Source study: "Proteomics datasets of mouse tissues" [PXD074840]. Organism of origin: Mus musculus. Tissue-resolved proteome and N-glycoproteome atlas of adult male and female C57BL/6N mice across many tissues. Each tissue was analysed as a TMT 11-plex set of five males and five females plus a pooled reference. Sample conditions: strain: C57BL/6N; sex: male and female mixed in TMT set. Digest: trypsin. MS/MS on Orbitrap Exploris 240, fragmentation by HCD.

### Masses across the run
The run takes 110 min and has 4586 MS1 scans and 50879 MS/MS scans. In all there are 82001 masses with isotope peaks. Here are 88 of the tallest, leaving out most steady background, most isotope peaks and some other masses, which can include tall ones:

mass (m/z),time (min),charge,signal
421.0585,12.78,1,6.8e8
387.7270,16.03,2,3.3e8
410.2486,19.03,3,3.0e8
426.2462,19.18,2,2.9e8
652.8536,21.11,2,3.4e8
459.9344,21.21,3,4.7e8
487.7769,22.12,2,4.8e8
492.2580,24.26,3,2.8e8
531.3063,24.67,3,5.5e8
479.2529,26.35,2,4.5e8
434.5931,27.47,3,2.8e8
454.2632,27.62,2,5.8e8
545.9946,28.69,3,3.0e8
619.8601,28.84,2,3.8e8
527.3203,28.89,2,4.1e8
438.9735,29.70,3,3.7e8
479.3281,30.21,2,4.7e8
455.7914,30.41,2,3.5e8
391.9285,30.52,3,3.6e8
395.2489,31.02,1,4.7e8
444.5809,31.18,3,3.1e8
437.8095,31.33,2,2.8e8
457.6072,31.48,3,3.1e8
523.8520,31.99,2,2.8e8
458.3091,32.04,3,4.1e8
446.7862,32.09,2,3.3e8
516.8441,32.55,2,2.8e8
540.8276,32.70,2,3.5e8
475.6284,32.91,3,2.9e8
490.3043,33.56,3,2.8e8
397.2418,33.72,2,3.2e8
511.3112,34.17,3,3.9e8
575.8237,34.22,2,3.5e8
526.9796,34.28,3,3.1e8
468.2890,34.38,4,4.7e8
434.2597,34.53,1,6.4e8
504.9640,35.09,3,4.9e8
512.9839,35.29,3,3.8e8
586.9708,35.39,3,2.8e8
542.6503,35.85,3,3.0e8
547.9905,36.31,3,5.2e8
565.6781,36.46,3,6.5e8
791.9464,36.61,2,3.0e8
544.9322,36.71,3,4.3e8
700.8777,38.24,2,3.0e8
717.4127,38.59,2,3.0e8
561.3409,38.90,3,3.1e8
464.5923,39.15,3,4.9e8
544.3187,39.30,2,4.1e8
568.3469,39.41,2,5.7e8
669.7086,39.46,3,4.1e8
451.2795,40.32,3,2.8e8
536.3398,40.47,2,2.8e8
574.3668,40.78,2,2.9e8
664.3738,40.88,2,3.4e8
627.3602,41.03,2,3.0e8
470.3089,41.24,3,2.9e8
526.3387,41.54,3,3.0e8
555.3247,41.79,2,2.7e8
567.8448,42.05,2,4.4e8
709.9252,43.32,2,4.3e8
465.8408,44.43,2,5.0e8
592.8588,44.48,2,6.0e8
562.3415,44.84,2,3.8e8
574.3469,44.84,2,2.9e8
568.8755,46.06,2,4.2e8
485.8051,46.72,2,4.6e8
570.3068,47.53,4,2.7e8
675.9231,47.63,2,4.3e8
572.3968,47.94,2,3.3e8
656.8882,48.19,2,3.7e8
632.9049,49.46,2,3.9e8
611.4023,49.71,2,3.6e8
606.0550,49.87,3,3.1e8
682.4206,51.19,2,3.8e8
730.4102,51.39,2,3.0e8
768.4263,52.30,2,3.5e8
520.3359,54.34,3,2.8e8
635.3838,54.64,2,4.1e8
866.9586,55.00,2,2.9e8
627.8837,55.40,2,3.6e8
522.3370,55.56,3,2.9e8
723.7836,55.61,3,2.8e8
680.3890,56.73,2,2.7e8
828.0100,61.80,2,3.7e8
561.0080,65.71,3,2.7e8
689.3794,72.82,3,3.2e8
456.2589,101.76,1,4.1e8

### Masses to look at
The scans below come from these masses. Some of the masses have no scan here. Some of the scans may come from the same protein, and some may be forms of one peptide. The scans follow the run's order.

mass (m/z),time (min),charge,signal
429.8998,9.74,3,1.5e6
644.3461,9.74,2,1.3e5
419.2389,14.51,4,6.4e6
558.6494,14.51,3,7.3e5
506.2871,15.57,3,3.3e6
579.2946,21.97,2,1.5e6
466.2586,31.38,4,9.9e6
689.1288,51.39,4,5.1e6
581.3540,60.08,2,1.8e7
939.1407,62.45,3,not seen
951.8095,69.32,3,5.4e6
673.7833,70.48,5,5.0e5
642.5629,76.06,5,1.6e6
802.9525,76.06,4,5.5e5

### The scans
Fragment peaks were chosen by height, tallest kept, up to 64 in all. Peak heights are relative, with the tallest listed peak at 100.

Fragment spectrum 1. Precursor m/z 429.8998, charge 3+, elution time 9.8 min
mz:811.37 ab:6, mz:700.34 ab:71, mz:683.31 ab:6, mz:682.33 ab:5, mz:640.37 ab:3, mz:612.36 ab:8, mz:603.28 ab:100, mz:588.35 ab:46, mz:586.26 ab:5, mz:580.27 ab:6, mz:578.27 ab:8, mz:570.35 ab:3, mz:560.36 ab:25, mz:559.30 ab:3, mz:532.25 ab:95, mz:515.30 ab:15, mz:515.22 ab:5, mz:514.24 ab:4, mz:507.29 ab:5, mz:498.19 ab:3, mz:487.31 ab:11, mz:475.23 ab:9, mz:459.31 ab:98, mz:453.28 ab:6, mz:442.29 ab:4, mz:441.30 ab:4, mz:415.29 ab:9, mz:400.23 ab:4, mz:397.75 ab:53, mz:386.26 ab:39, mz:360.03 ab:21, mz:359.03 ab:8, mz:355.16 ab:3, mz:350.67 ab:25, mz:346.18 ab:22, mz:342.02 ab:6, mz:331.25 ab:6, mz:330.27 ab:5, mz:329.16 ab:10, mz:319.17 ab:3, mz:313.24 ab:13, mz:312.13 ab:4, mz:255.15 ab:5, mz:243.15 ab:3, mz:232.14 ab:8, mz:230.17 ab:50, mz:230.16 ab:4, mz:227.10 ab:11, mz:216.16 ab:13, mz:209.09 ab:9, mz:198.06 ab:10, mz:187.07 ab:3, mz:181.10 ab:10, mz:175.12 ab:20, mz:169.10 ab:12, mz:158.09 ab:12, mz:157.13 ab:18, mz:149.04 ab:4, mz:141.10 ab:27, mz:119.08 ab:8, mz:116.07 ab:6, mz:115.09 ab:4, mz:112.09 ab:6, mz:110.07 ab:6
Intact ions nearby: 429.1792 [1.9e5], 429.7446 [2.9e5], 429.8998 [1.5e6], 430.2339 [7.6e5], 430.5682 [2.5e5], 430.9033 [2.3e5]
Assigned peaks: 112.09 [R-NH3 immonium], 141.10 [internal-PA-CO], 158.09 [y1-NH3], 169.10 [internal-PA], 175.12 [y1], 187.07 [internal-GE], 209.09 [internal-EP-H2O], 227.10 [internal-EP], 230.16 [b2^2], 230.17 [intact tag], 232.14 [y2], 329.16 [y3-NH3], 346.18 [y3], 350.67 [y7^2], 355.16 [internal-EPAG], 441.30 [b2-H2O], 442.29 [b2-NH3], 459.31 [b2], 475.23 [y4], 487.31 [internal-K[TMT6plex]E], 514.24 [y5-H2O], 515.22 [y5-NH3], 532.25 [y5], 560.36 [a3], 570.35 [b3-H2O], 586.26 [y6-NH3], 588.35 [b3], 603.28 [y6], 682.33 [y7-H2O], 683.31 [y7-NH3], 700.34 [y7], 811.37 [y8-H2O]
Sequence: TK[TMT6plex]EPAGENGR
Match probability: 99%
Protein: NADPH--cytochrome P450 reductase (Por, P37040)

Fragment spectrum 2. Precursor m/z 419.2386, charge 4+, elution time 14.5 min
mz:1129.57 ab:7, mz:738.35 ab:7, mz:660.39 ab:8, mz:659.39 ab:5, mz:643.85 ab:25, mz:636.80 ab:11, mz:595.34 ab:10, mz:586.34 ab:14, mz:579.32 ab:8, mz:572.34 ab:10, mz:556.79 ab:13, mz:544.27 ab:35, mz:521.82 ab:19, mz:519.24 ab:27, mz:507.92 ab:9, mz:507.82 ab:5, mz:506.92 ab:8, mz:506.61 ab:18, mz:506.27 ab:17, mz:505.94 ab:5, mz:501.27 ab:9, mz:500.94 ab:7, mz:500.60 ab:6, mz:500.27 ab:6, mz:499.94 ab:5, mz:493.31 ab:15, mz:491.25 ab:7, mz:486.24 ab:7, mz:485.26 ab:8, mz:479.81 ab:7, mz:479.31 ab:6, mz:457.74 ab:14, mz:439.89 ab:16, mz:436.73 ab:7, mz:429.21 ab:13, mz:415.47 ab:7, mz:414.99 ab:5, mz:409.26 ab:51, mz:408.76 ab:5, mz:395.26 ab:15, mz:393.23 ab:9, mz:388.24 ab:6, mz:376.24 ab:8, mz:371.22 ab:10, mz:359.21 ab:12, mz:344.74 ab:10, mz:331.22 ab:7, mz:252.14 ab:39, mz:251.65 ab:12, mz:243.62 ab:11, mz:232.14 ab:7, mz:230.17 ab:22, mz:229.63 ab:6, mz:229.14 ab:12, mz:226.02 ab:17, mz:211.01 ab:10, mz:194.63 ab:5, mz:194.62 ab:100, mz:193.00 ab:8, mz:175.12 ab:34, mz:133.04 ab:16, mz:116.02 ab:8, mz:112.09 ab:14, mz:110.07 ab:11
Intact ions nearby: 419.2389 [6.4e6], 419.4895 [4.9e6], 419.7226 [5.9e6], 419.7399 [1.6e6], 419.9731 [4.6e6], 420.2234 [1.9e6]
Assigned peaks: 112.09 [R-NH3 immonium], 175.12 [y1], 194.62 [y3^2], 230.17 [intact tag], 243.62 [y4-NH3^2], 252.14 [y4^2], 331.22 [b1], 344.74 [b2^2], 371.22 [y3-NH3], 388.24 [y3], 409.26 [b3^2], 414.99 [precursor-NH3^4], 429.21 [y8^2], 485.26 [y4-H2O], 486.24 [y4-NH3], 493.31 [b5^2], 521.82 [b6^2], 586.34 [b7^2], 643.85 [b8^2]
Sequence: [TMT6plex]-TK[TMT6plex]EPAGEN[Deamidated]GRR
Match probability: 99%
Protein: NADPH--cytochrome P450 reductase (Por, P37040)

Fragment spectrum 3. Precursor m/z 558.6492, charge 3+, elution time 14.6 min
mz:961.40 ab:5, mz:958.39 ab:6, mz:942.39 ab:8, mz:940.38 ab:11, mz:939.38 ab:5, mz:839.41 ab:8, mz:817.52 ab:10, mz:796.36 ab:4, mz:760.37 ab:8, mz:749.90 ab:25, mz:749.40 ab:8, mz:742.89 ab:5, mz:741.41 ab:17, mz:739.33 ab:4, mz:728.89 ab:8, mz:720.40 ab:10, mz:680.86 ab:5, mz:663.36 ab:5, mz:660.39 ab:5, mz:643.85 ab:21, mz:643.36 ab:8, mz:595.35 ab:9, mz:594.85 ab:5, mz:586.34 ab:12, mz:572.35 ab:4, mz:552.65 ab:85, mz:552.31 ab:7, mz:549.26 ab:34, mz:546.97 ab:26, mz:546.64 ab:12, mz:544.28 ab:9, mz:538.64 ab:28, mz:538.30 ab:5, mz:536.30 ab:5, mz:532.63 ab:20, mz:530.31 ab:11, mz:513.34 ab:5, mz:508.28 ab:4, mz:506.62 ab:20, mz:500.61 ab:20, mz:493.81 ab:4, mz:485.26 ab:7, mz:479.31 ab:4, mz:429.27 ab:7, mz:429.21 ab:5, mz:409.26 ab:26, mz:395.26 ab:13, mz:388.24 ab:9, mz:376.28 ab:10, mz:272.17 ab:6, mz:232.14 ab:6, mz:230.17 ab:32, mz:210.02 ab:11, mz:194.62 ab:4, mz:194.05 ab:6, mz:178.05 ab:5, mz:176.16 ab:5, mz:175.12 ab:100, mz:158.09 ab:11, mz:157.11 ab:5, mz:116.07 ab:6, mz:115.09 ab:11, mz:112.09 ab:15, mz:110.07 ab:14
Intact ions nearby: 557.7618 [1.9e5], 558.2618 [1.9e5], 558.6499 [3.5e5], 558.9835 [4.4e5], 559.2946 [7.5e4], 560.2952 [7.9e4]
The same neutral mass as scan 2, at another charge and at about the same time. The peaks in common include that scan's b3^2, b7^2, b8^2, y1, y3, y3^2 and y8^2.
Assigned peaks: 112.09 [R-NH3 immonium], 157.11 [y1-H2O], 158.09 [y1-NH3], 175.12 [y1], 194.62 [y3^2], 230.17 [intact tag], 388.24 [y3], 409.26 [b3^2], 429.21 [y8^2], 485.26 [y4-H2O], 552.65 [precursor-H2O^3], 586.34 [b7^2], 643.85 [b8^2], 663.36 [b9-H2O^2], 741.41 [b10-H2O^2], 760.37 [y7], 817.52 [b3], 839.41 [y8-H2O]
Sequence: [TMT6plex]-TK[TMT6plex]EPAGEN[Deamidated]GRR
Match probability: 90%
Protein: NADPH--cytochrome P450 reductase (Por, P37040)

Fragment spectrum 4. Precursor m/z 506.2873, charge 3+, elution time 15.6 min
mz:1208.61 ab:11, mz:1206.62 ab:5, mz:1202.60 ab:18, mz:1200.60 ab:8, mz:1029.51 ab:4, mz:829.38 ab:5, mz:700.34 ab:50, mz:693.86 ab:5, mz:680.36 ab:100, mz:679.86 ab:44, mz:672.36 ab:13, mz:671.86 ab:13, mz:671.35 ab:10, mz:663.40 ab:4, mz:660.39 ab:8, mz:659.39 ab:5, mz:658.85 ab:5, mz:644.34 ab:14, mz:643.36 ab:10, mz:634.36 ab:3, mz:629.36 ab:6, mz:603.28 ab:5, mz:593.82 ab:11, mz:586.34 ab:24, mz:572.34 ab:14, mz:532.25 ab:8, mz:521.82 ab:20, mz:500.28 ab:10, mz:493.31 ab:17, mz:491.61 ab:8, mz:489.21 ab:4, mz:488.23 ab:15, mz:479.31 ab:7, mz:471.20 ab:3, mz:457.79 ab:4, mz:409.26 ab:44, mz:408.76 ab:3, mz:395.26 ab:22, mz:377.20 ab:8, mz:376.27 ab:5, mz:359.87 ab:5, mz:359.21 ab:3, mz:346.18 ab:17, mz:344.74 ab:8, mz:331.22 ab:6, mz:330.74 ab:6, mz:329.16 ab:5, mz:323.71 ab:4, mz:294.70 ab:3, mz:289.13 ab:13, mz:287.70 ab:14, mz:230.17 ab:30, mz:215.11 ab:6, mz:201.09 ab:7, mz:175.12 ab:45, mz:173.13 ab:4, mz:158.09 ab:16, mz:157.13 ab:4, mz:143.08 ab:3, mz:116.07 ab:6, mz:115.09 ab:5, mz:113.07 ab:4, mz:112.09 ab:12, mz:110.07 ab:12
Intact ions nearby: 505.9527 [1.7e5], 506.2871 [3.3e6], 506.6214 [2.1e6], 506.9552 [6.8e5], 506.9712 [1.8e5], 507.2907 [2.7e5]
Against scan 1, the neutral mass is about 229.16 Da heavier. Recurring here: that scan's y1, y3, y5, y6 and y7. Moved by the same mass, divided by the ion's charge: that scan's b2^2 to 344.74.
Assigned peaks: 112.09 [R-NH3 immonium], 158.09 [y1-NH3], 175.12 [y1], 215.11 [y2-NH3], 230.17 [intact tag], 329.16 [y3-NH3], 331.22 [b1], 344.74 [b2^2], 346.18 [y3], 409.26 [b3^2], 457.79 [b4^2], 493.31 [b5^2], 500.28 [precursor-H2O^3], 521.82 [b6^2], 532.25 [y5], 586.34 [b7^2], 593.82 [y9^2], 603.28 [y6], 634.36 [b8-H2O^2], 643.36 [b8^2], 700.34 [y7], 829.38 [y8]
Sequence: [TMT6plex]-TK[TMT6plex]EPAGENGR
Match probability: 99%
Protein: NADPH--cytochrome P450 reductase (Por, P37040)

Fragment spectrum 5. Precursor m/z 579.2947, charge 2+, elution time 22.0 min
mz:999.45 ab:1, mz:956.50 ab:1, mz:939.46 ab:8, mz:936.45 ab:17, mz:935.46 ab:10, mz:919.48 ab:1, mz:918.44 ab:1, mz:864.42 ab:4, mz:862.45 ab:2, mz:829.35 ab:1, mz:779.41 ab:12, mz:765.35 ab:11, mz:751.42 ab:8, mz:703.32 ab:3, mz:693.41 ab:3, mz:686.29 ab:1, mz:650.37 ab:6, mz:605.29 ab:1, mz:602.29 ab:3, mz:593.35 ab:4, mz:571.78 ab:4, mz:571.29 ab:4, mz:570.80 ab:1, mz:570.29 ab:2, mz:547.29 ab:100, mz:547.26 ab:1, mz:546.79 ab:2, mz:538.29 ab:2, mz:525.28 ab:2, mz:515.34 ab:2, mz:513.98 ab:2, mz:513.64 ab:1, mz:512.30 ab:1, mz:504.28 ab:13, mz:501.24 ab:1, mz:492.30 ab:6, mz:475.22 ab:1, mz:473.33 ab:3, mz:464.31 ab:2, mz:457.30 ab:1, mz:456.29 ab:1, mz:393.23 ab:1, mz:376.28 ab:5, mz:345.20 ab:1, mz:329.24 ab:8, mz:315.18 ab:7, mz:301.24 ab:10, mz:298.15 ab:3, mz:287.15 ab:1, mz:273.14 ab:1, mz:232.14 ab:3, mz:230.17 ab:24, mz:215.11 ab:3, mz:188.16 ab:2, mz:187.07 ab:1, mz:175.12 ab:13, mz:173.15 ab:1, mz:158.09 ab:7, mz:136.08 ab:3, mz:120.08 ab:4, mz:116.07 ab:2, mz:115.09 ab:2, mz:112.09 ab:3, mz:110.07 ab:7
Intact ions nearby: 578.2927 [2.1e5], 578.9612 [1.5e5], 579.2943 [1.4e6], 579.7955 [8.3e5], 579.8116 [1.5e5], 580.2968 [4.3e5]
Assigned peaks: 112.09 [R-NH3 immonium], 136.08 [Y immonium], 158.09 [y1-NH3], 175.12 [y1], 215.11 [y2-NH3], 230.17 [intact tag], 232.14 [y2], 301.24 [a1], 315.18 [y3-CH4SO], 329.24 [b1], 464.31 [a2], 492.30 [b2], 501.24 [y5-CH4SO], 547.29 [precursor-CH4SO^2], 570.29 [precursor-H2O^2], 593.35 [b3], 602.29 [y6-CH4SO], 650.37 [b4], 751.42 [a5], 765.35 [y7-CH4SO], 779.41 [b5], 829.35 [y7], 862.45 [b6-CH4SO]
Sequence: [TMT6plex]-VYTGEM[Oxidation]GR
Match probability: 99%
Protein: NADPH--cytochrome P450 reductase (Por, P37040)

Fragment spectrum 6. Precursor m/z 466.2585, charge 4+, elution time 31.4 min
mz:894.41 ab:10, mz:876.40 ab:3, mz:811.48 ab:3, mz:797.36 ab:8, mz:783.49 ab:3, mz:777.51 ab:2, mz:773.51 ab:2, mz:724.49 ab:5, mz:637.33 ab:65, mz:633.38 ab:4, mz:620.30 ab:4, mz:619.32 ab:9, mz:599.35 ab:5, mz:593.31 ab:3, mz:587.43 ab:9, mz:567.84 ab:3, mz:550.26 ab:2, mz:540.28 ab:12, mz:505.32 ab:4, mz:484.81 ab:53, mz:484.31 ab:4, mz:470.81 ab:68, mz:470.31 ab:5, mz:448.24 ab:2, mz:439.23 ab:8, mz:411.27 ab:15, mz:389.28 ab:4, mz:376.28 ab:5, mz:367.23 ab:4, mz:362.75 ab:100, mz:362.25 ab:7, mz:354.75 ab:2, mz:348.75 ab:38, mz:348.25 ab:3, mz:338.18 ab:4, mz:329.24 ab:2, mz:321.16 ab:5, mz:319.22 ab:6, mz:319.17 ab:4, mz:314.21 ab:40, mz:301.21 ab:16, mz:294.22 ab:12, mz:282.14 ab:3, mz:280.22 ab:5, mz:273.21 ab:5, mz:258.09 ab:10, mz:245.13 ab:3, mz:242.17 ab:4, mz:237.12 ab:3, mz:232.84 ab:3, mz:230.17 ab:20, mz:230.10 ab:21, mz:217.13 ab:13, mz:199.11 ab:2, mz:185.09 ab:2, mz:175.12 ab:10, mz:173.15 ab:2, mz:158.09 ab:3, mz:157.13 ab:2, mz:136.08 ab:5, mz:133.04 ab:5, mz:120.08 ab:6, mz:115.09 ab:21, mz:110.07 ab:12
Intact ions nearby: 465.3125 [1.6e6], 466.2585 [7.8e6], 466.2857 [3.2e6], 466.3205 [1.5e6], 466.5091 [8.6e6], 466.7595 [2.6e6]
Assigned peaks: 110.07 [H immonium], 120.08 [F immonium], 133.04 [C(cam) immonium], 136.08 [Y immonium], 158.09 [y1-NH3], 175.12 [y1], 199.11 [internal-PT], 217.13 [internal-PF-CO], 230.10 [internal-PC[Carbamidomethyl]-CO], 230.17 [intact tag], 242.17 [b2^3], 245.13 [internal-PF], 258.09 [internal-PC[Carbamidomethyl]], 294.22 [b1^2], 319.17 [y5^2], 321.16 [y2-NH3], 338.18 [y2], 362.75 [b2^2], 411.27 [b3^2], 439.23 [y3], 484.81 [b4^2], 540.28 [y4], 587.43 [b1], 619.32 [y5-H2O], 620.30 [y5-NH3], 637.33 [y5], 724.49 [b2], 797.36 [y6], 876.40 [y7-H2O], 894.41 [y7]
Sequence: [TMT6plex]-K[TMT6plex]HPFPC[Carbamidomethyl]PTTYR
Match probability: 99%
Protein: NADPH--cytochrome P450 reductase (Por, P37040)

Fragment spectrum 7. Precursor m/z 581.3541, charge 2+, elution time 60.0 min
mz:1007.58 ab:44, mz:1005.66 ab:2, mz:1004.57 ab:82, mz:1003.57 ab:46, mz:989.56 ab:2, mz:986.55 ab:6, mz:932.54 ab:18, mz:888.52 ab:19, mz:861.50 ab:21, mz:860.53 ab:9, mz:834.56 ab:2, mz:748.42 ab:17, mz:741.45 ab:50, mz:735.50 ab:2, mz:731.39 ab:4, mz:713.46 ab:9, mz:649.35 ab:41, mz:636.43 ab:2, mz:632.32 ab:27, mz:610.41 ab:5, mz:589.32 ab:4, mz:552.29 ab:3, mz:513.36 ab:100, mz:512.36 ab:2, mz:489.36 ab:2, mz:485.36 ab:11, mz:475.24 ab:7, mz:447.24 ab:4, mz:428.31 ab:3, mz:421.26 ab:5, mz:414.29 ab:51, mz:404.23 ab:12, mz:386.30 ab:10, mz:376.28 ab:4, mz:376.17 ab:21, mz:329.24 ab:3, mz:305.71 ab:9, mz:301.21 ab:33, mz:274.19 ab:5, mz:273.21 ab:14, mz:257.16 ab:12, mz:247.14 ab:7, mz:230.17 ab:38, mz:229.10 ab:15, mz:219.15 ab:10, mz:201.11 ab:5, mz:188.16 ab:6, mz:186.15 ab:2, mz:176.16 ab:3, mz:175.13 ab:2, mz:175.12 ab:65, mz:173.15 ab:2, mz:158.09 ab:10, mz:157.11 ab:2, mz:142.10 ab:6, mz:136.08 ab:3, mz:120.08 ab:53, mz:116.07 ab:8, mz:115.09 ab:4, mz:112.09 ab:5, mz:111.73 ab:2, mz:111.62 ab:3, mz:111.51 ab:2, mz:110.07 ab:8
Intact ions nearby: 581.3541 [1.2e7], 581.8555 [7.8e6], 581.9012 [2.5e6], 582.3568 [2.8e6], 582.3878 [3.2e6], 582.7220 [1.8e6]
Assigned peaks: 112.09 [R-NH3 immonium], 120.08 [F immonium], 157.11 [y1-H2O], 158.09 [y1-NH3], 175.12 [y1], 201.11 [internal-PM-CO], 219.15 [internal-FV-CO], 229.10 [internal-PM], 230.17 [intact tag], 247.14 [internal-FV], 257.16 [y2-NH3], 273.21 [a1], 274.19 [y2], 301.21 [b1], 376.17 [internal-PMF], 386.30 [a2], 404.23 [y3-NH3], 414.29 [b2], 421.26 [y3], 475.24 [internal-VPMF], 485.36 [a3], 513.36 [b3], 552.29 [y4], 610.41 [b4], 632.32 [y5-NH3], 649.35 [y5], 713.46 [a5], 731.39 [y6-NH3], 741.45 [b5], 748.42 [y6], 860.53 [a6], 861.50 [y7], 888.52 [b6]
Sequence: [TMT6plex]-ALVPMFVR
Match probability: 99%
Protein: NADPH--cytochrome P450 reductase (Por, P37040)

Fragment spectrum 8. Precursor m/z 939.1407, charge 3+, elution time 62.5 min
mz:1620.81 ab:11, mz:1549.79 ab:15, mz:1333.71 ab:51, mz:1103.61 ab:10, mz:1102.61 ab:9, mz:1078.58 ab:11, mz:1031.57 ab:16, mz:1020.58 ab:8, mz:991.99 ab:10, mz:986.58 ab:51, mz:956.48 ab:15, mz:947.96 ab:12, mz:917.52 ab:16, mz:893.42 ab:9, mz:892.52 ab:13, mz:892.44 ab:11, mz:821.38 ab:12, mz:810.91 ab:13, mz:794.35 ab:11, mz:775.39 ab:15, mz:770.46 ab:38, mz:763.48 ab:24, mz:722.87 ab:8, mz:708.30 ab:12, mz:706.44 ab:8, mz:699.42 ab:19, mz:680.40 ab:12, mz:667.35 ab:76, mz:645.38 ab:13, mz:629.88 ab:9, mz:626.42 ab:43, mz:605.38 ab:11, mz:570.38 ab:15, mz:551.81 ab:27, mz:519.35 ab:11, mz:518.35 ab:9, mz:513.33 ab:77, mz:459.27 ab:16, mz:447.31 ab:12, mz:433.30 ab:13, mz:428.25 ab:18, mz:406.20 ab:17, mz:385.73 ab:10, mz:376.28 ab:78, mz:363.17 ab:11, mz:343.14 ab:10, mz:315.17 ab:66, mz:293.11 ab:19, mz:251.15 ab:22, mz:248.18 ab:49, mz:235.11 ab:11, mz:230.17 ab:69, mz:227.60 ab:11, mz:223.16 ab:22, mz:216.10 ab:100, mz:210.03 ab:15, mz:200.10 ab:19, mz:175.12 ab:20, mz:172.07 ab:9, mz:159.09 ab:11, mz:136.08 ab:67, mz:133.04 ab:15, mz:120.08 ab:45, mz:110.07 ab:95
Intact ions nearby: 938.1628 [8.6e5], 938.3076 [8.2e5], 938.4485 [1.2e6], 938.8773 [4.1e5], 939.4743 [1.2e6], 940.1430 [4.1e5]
Assigned peaks: 110.07 [H immonium], 136.08 [Y immonium], 200.10 [internal-AQ], 216.10 [b2], 223.16 [internal-HL-CO], 230.17 [intact tag], 235.11 [internal-YA], 251.15 [internal-HL], 293.11 [internal-YE], 315.17 [b3], 363.17 [internal-AQY], 376.28 [y1], 406.20 [internal-LYE], 428.25 [b4], 513.33 [y2], 626.42 [y3], 667.35 [y9^2], 708.30 [internal-PSEQEH], 722.87 [y10-H2O^2], 763.48 [y4], 775.39 [y11^2], 810.91 [y12^2], 892.44 [y13^2], 892.52 [y5], 947.96 [y14-NH3^2], 956.48 [y14^2], 991.99 [y15^2], 1020.58 [y6], 1333.71 [y9], 1549.79 [y11], 1620.81 [y12]
Sequence: TNVLYELAQYASEPSEQEHLHK[TMT6plex]
Match probability: 99%
Protein: NADPH--cytochrome P450 reductase (Por, P37040)

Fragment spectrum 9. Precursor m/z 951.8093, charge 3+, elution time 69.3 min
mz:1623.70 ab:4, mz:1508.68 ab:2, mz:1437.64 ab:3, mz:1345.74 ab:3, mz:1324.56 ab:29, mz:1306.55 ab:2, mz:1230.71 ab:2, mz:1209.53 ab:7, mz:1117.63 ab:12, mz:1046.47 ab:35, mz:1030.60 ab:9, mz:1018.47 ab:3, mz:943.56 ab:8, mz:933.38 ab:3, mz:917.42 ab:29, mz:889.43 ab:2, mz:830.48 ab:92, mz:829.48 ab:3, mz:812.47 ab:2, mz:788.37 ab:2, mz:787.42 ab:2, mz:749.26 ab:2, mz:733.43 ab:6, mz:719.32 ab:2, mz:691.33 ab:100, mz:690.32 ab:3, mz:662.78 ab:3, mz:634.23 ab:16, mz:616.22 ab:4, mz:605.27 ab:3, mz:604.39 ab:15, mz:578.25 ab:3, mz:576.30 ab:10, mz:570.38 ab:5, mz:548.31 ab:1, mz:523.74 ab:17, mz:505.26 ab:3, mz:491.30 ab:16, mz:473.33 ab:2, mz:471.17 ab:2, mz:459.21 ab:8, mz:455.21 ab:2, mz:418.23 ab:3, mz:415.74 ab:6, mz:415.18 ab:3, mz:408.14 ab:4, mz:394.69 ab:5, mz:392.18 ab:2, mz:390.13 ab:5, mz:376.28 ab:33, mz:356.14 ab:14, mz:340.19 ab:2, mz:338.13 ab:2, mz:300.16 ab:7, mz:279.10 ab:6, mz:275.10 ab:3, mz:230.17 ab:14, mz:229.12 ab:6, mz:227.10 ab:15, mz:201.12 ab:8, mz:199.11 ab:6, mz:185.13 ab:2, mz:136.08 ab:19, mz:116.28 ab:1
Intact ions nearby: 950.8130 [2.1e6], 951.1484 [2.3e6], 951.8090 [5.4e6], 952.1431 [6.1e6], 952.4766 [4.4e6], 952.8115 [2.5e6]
Assigned peaks: 136.08 [Y immonium], 185.13 [internal-LA], 199.11 [internal-PE-CO], 201.12 [internal-LS], 227.10 [internal-PE], 229.12 [internal-DL], 230.17 [intact tag], 279.10 [internal-YD], 300.16 [internal-DLA], 338.13 [internal-PEE-H2O], 340.19 [internal-LPE], 356.14 [internal-PEE], 376.28 [y1], 390.13 [internal-EYD-H2O], 392.18 [internal-YDL], 408.14 [internal-EYD], 415.18 [internal-DLAD], 415.74 [y5^2], 418.23 [b2], 455.21 [internal-PEID], 471.17 [internal-DPEE], 491.30 [y2], 505.26 [b3], 548.31 [a4], 576.30 [b4], 604.39 [y3], 634.23 [internal-PEEYD], 691.33 [b5], 733.43 [y4], 812.47 [y5-H2O], 830.48 [y5], 889.43 [a7], 917.42 [b7], 943.56 [y6], 1018.47 [a8], 1030.60 [y7], 1046.47 [b8], 1117.63 [y8], 1209.53 [b9], 1230.71 [y9], 1306.55 [b10-H2O], 1324.56 [b10], 1345.74 [y10], 1437.64 [b11], 1508.68 [b12], 1623.70 [b13]
Sequence: [TMT6plex]-GMSADPEEYDLADLSSLPEIDK[TMT6plex]
Match probability: 99%
Protein: NADPH--cytochrome P450 reductase (Por, P37040)

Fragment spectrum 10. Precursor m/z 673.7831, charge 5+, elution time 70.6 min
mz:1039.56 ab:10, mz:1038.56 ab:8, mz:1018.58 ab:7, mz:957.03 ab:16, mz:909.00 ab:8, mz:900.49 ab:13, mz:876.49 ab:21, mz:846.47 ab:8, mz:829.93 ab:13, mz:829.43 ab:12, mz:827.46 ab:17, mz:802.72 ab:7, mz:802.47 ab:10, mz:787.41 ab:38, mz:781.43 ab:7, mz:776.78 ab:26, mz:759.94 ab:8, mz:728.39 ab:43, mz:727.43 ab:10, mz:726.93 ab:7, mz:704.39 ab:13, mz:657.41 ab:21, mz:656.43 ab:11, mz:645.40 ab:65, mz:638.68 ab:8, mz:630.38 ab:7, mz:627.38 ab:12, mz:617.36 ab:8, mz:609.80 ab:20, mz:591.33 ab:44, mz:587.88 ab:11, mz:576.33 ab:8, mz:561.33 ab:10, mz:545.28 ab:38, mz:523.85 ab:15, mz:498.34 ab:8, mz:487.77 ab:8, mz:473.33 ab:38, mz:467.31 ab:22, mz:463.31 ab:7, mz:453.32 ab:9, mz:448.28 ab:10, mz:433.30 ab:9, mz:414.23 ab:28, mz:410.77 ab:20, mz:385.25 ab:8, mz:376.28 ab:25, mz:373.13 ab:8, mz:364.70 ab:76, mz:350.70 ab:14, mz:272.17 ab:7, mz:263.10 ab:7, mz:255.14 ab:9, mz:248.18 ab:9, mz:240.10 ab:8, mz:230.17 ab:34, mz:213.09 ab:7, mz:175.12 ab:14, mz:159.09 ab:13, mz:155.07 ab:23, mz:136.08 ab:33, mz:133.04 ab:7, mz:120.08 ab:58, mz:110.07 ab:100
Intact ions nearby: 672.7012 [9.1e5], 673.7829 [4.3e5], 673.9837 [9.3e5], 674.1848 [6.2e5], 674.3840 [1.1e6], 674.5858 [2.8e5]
Assigned peaks: 110.07 [H immonium], 133.04 [C(cam) immonium], 136.08 [Y immonium], 175.12 [y1], 230.17 [intact tag], 255.14 [y2-NH3], 272.17 [y2], 385.25 [y3], 410.77 [b5^2], 467.31 [b6^2], 498.34 [y4], 523.85 [b7^2], 587.88 [b8^2], 627.38 [y5], 645.40 [b9^2], 726.93 [b10^2], 727.43 [b10^2 M+1], 776.78 [b18^3], 787.41 [y6], 900.49 [y7], 957.03 [y16^2], 1038.56 [y17^2]
Sequence: [TMT6plex]-RHILAILQDYPSLRPPIDHLC[Carbamidomethyl]ELLPR
Match probability: 99%
Protein: NADPH--cytochrome P450 reductase (Por, P37040)

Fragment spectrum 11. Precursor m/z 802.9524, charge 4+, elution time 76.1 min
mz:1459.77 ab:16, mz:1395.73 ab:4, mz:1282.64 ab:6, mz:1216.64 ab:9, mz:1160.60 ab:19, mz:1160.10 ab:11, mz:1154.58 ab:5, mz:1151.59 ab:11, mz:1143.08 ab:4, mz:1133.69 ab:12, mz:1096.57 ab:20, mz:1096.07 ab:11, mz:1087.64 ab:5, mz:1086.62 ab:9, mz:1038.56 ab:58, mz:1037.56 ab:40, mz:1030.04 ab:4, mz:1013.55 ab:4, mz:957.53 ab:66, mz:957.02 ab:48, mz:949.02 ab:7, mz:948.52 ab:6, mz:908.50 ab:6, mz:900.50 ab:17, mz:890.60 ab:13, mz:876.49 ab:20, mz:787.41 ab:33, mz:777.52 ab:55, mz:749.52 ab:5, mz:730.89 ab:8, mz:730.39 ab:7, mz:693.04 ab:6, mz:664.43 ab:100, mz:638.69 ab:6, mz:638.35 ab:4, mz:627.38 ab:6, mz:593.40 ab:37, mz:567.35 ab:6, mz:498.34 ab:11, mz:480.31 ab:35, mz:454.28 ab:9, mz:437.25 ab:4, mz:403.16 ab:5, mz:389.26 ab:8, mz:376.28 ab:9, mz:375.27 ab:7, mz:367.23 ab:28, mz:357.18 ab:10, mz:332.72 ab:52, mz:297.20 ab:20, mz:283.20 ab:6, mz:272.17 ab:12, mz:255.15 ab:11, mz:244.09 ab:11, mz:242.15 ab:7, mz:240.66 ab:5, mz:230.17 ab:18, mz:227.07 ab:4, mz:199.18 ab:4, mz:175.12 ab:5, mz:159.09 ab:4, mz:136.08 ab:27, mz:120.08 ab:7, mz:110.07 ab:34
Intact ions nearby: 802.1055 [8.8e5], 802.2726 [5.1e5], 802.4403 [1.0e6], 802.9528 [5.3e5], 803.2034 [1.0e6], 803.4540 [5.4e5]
Against scan 10, the neutral mass is about 156.10 Da lighter. Shared peaks include scan 10's y1, y2, y4, y5, y6, y7, y16^2 and y17^2. Moved by the same mass, divided by the ion's charge: scan 10's b5^2 to 332.72 (b4^2 here), b6^2 to 389.26 (b5^2 here), b9^2 to 567.35 (b8^2 here).
Assigned peaks: 110.07 [H immonium], 136.08 [Y immonium], 175.12 [y1], 230.17 [intact tag], 240.66 [b2^2], 242.15 [internal-LQ], 244.09 [internal-QD], 255.15 [y2-NH3], 272.17 [y2], 297.20 [b3^2], 332.72 [b4^2], 357.18 [internal-LQD], 367.23 [b1], 389.26 [b5^2], 403.16 [internal-LC[Carbamidomethyl]E], 454.28 [internal-PSLR], 480.31 [b2], 498.34 [y4], 567.35 [b8^2], 593.40 [b3], 627.38 [y5], 638.35 [y16^3], 638.69 [y16^3 M+1], 664.43 [b4], 730.39 [y12^2], 730.89 [y12^2 M+1], 749.52 [a5], 777.52 [b5], 787.41 [y6], 890.60 [b6], 900.50 [y7], 908.50 [y15^2], 948.52 [y16-NH3^2], 949.02 [y16-NH3^2 M+1], 957.02 [y16^2], 957.53 [y16^2 M+1], 1030.04 [y17-NH3^2], 1037.56 [y8], 1038.56 [y17^2], 1086.62 [b17^2], 1096.07 [y18^2], 1096.57 [y18^2 M+1], 1133.69 [b8], 1151.59 [y19-NH3^2], 1160.10 [y19^2], 1160.60 [y19^2 M+1], 1216.64 [y20^2], 1459.77 [y12]
Sequence: [TMT6plex]-HILAILQDYPSLRPPIDHLC[Carbamidomethyl]ELLPR
Match probability: 99%
Protein: NADPH--cytochrome P450 reductase (Por, P37040)

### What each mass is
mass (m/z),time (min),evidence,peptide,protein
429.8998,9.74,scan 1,TK[TMT6plex]EPAGENGR,Por
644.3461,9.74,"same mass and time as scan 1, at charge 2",TK[TMT6plex]EPAGENGR,Por
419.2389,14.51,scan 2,[TMT6plex]-TK[TMT6plex]EPAGEN[Deamidated]GRR,Por
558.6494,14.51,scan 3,[TMT6plex]-TK[TMT6plex]EPAGEN[Deamidated]GRR,Por
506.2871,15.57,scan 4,[TMT6plex]-TK[TMT6plex]EPAGENGR,Por
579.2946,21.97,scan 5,[TMT6plex]-VYTGEM[Oxidation]GR,Por
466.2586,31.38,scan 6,[TMT6plex]-K[TMT6plex]HPFPC[Carbamidomethyl]PTTYR,Por
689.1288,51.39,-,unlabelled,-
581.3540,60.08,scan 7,[TMT6plex]-ALVPMFVR,Por
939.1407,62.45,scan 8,TNVLYELAQYASEPSEQEHLHK[TMT6plex],Por
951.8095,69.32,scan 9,[TMT6plex]-GMSADPEEYDLADLSSLPEIDK[TMT6plex],Por
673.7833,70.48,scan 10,[TMT6plex]-RHILAILQDYPSLRPPIDHLC[Carbamidomethyl]ELLPR,Por
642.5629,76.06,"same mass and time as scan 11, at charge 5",[TMT6plex]-HILAILQDYPSLRPPIDHLC[Carbamidomethyl]ELLPR,Por
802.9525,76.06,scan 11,[TMT6plex]-HILAILQDYPSLRPPIDHLC[Carbamidomethyl]ELLPR,Por

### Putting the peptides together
- Scans 1, 2, 3, 4, 5, 6, 7, 8, 9, 10 and 11: 9 peptides of NADPH--cytochrome P450 reductase (Por, P37040). These scans cover residues 109-130, 258-265, 358-368, 383-404, 425-450 and 496-514 of its 678 residues.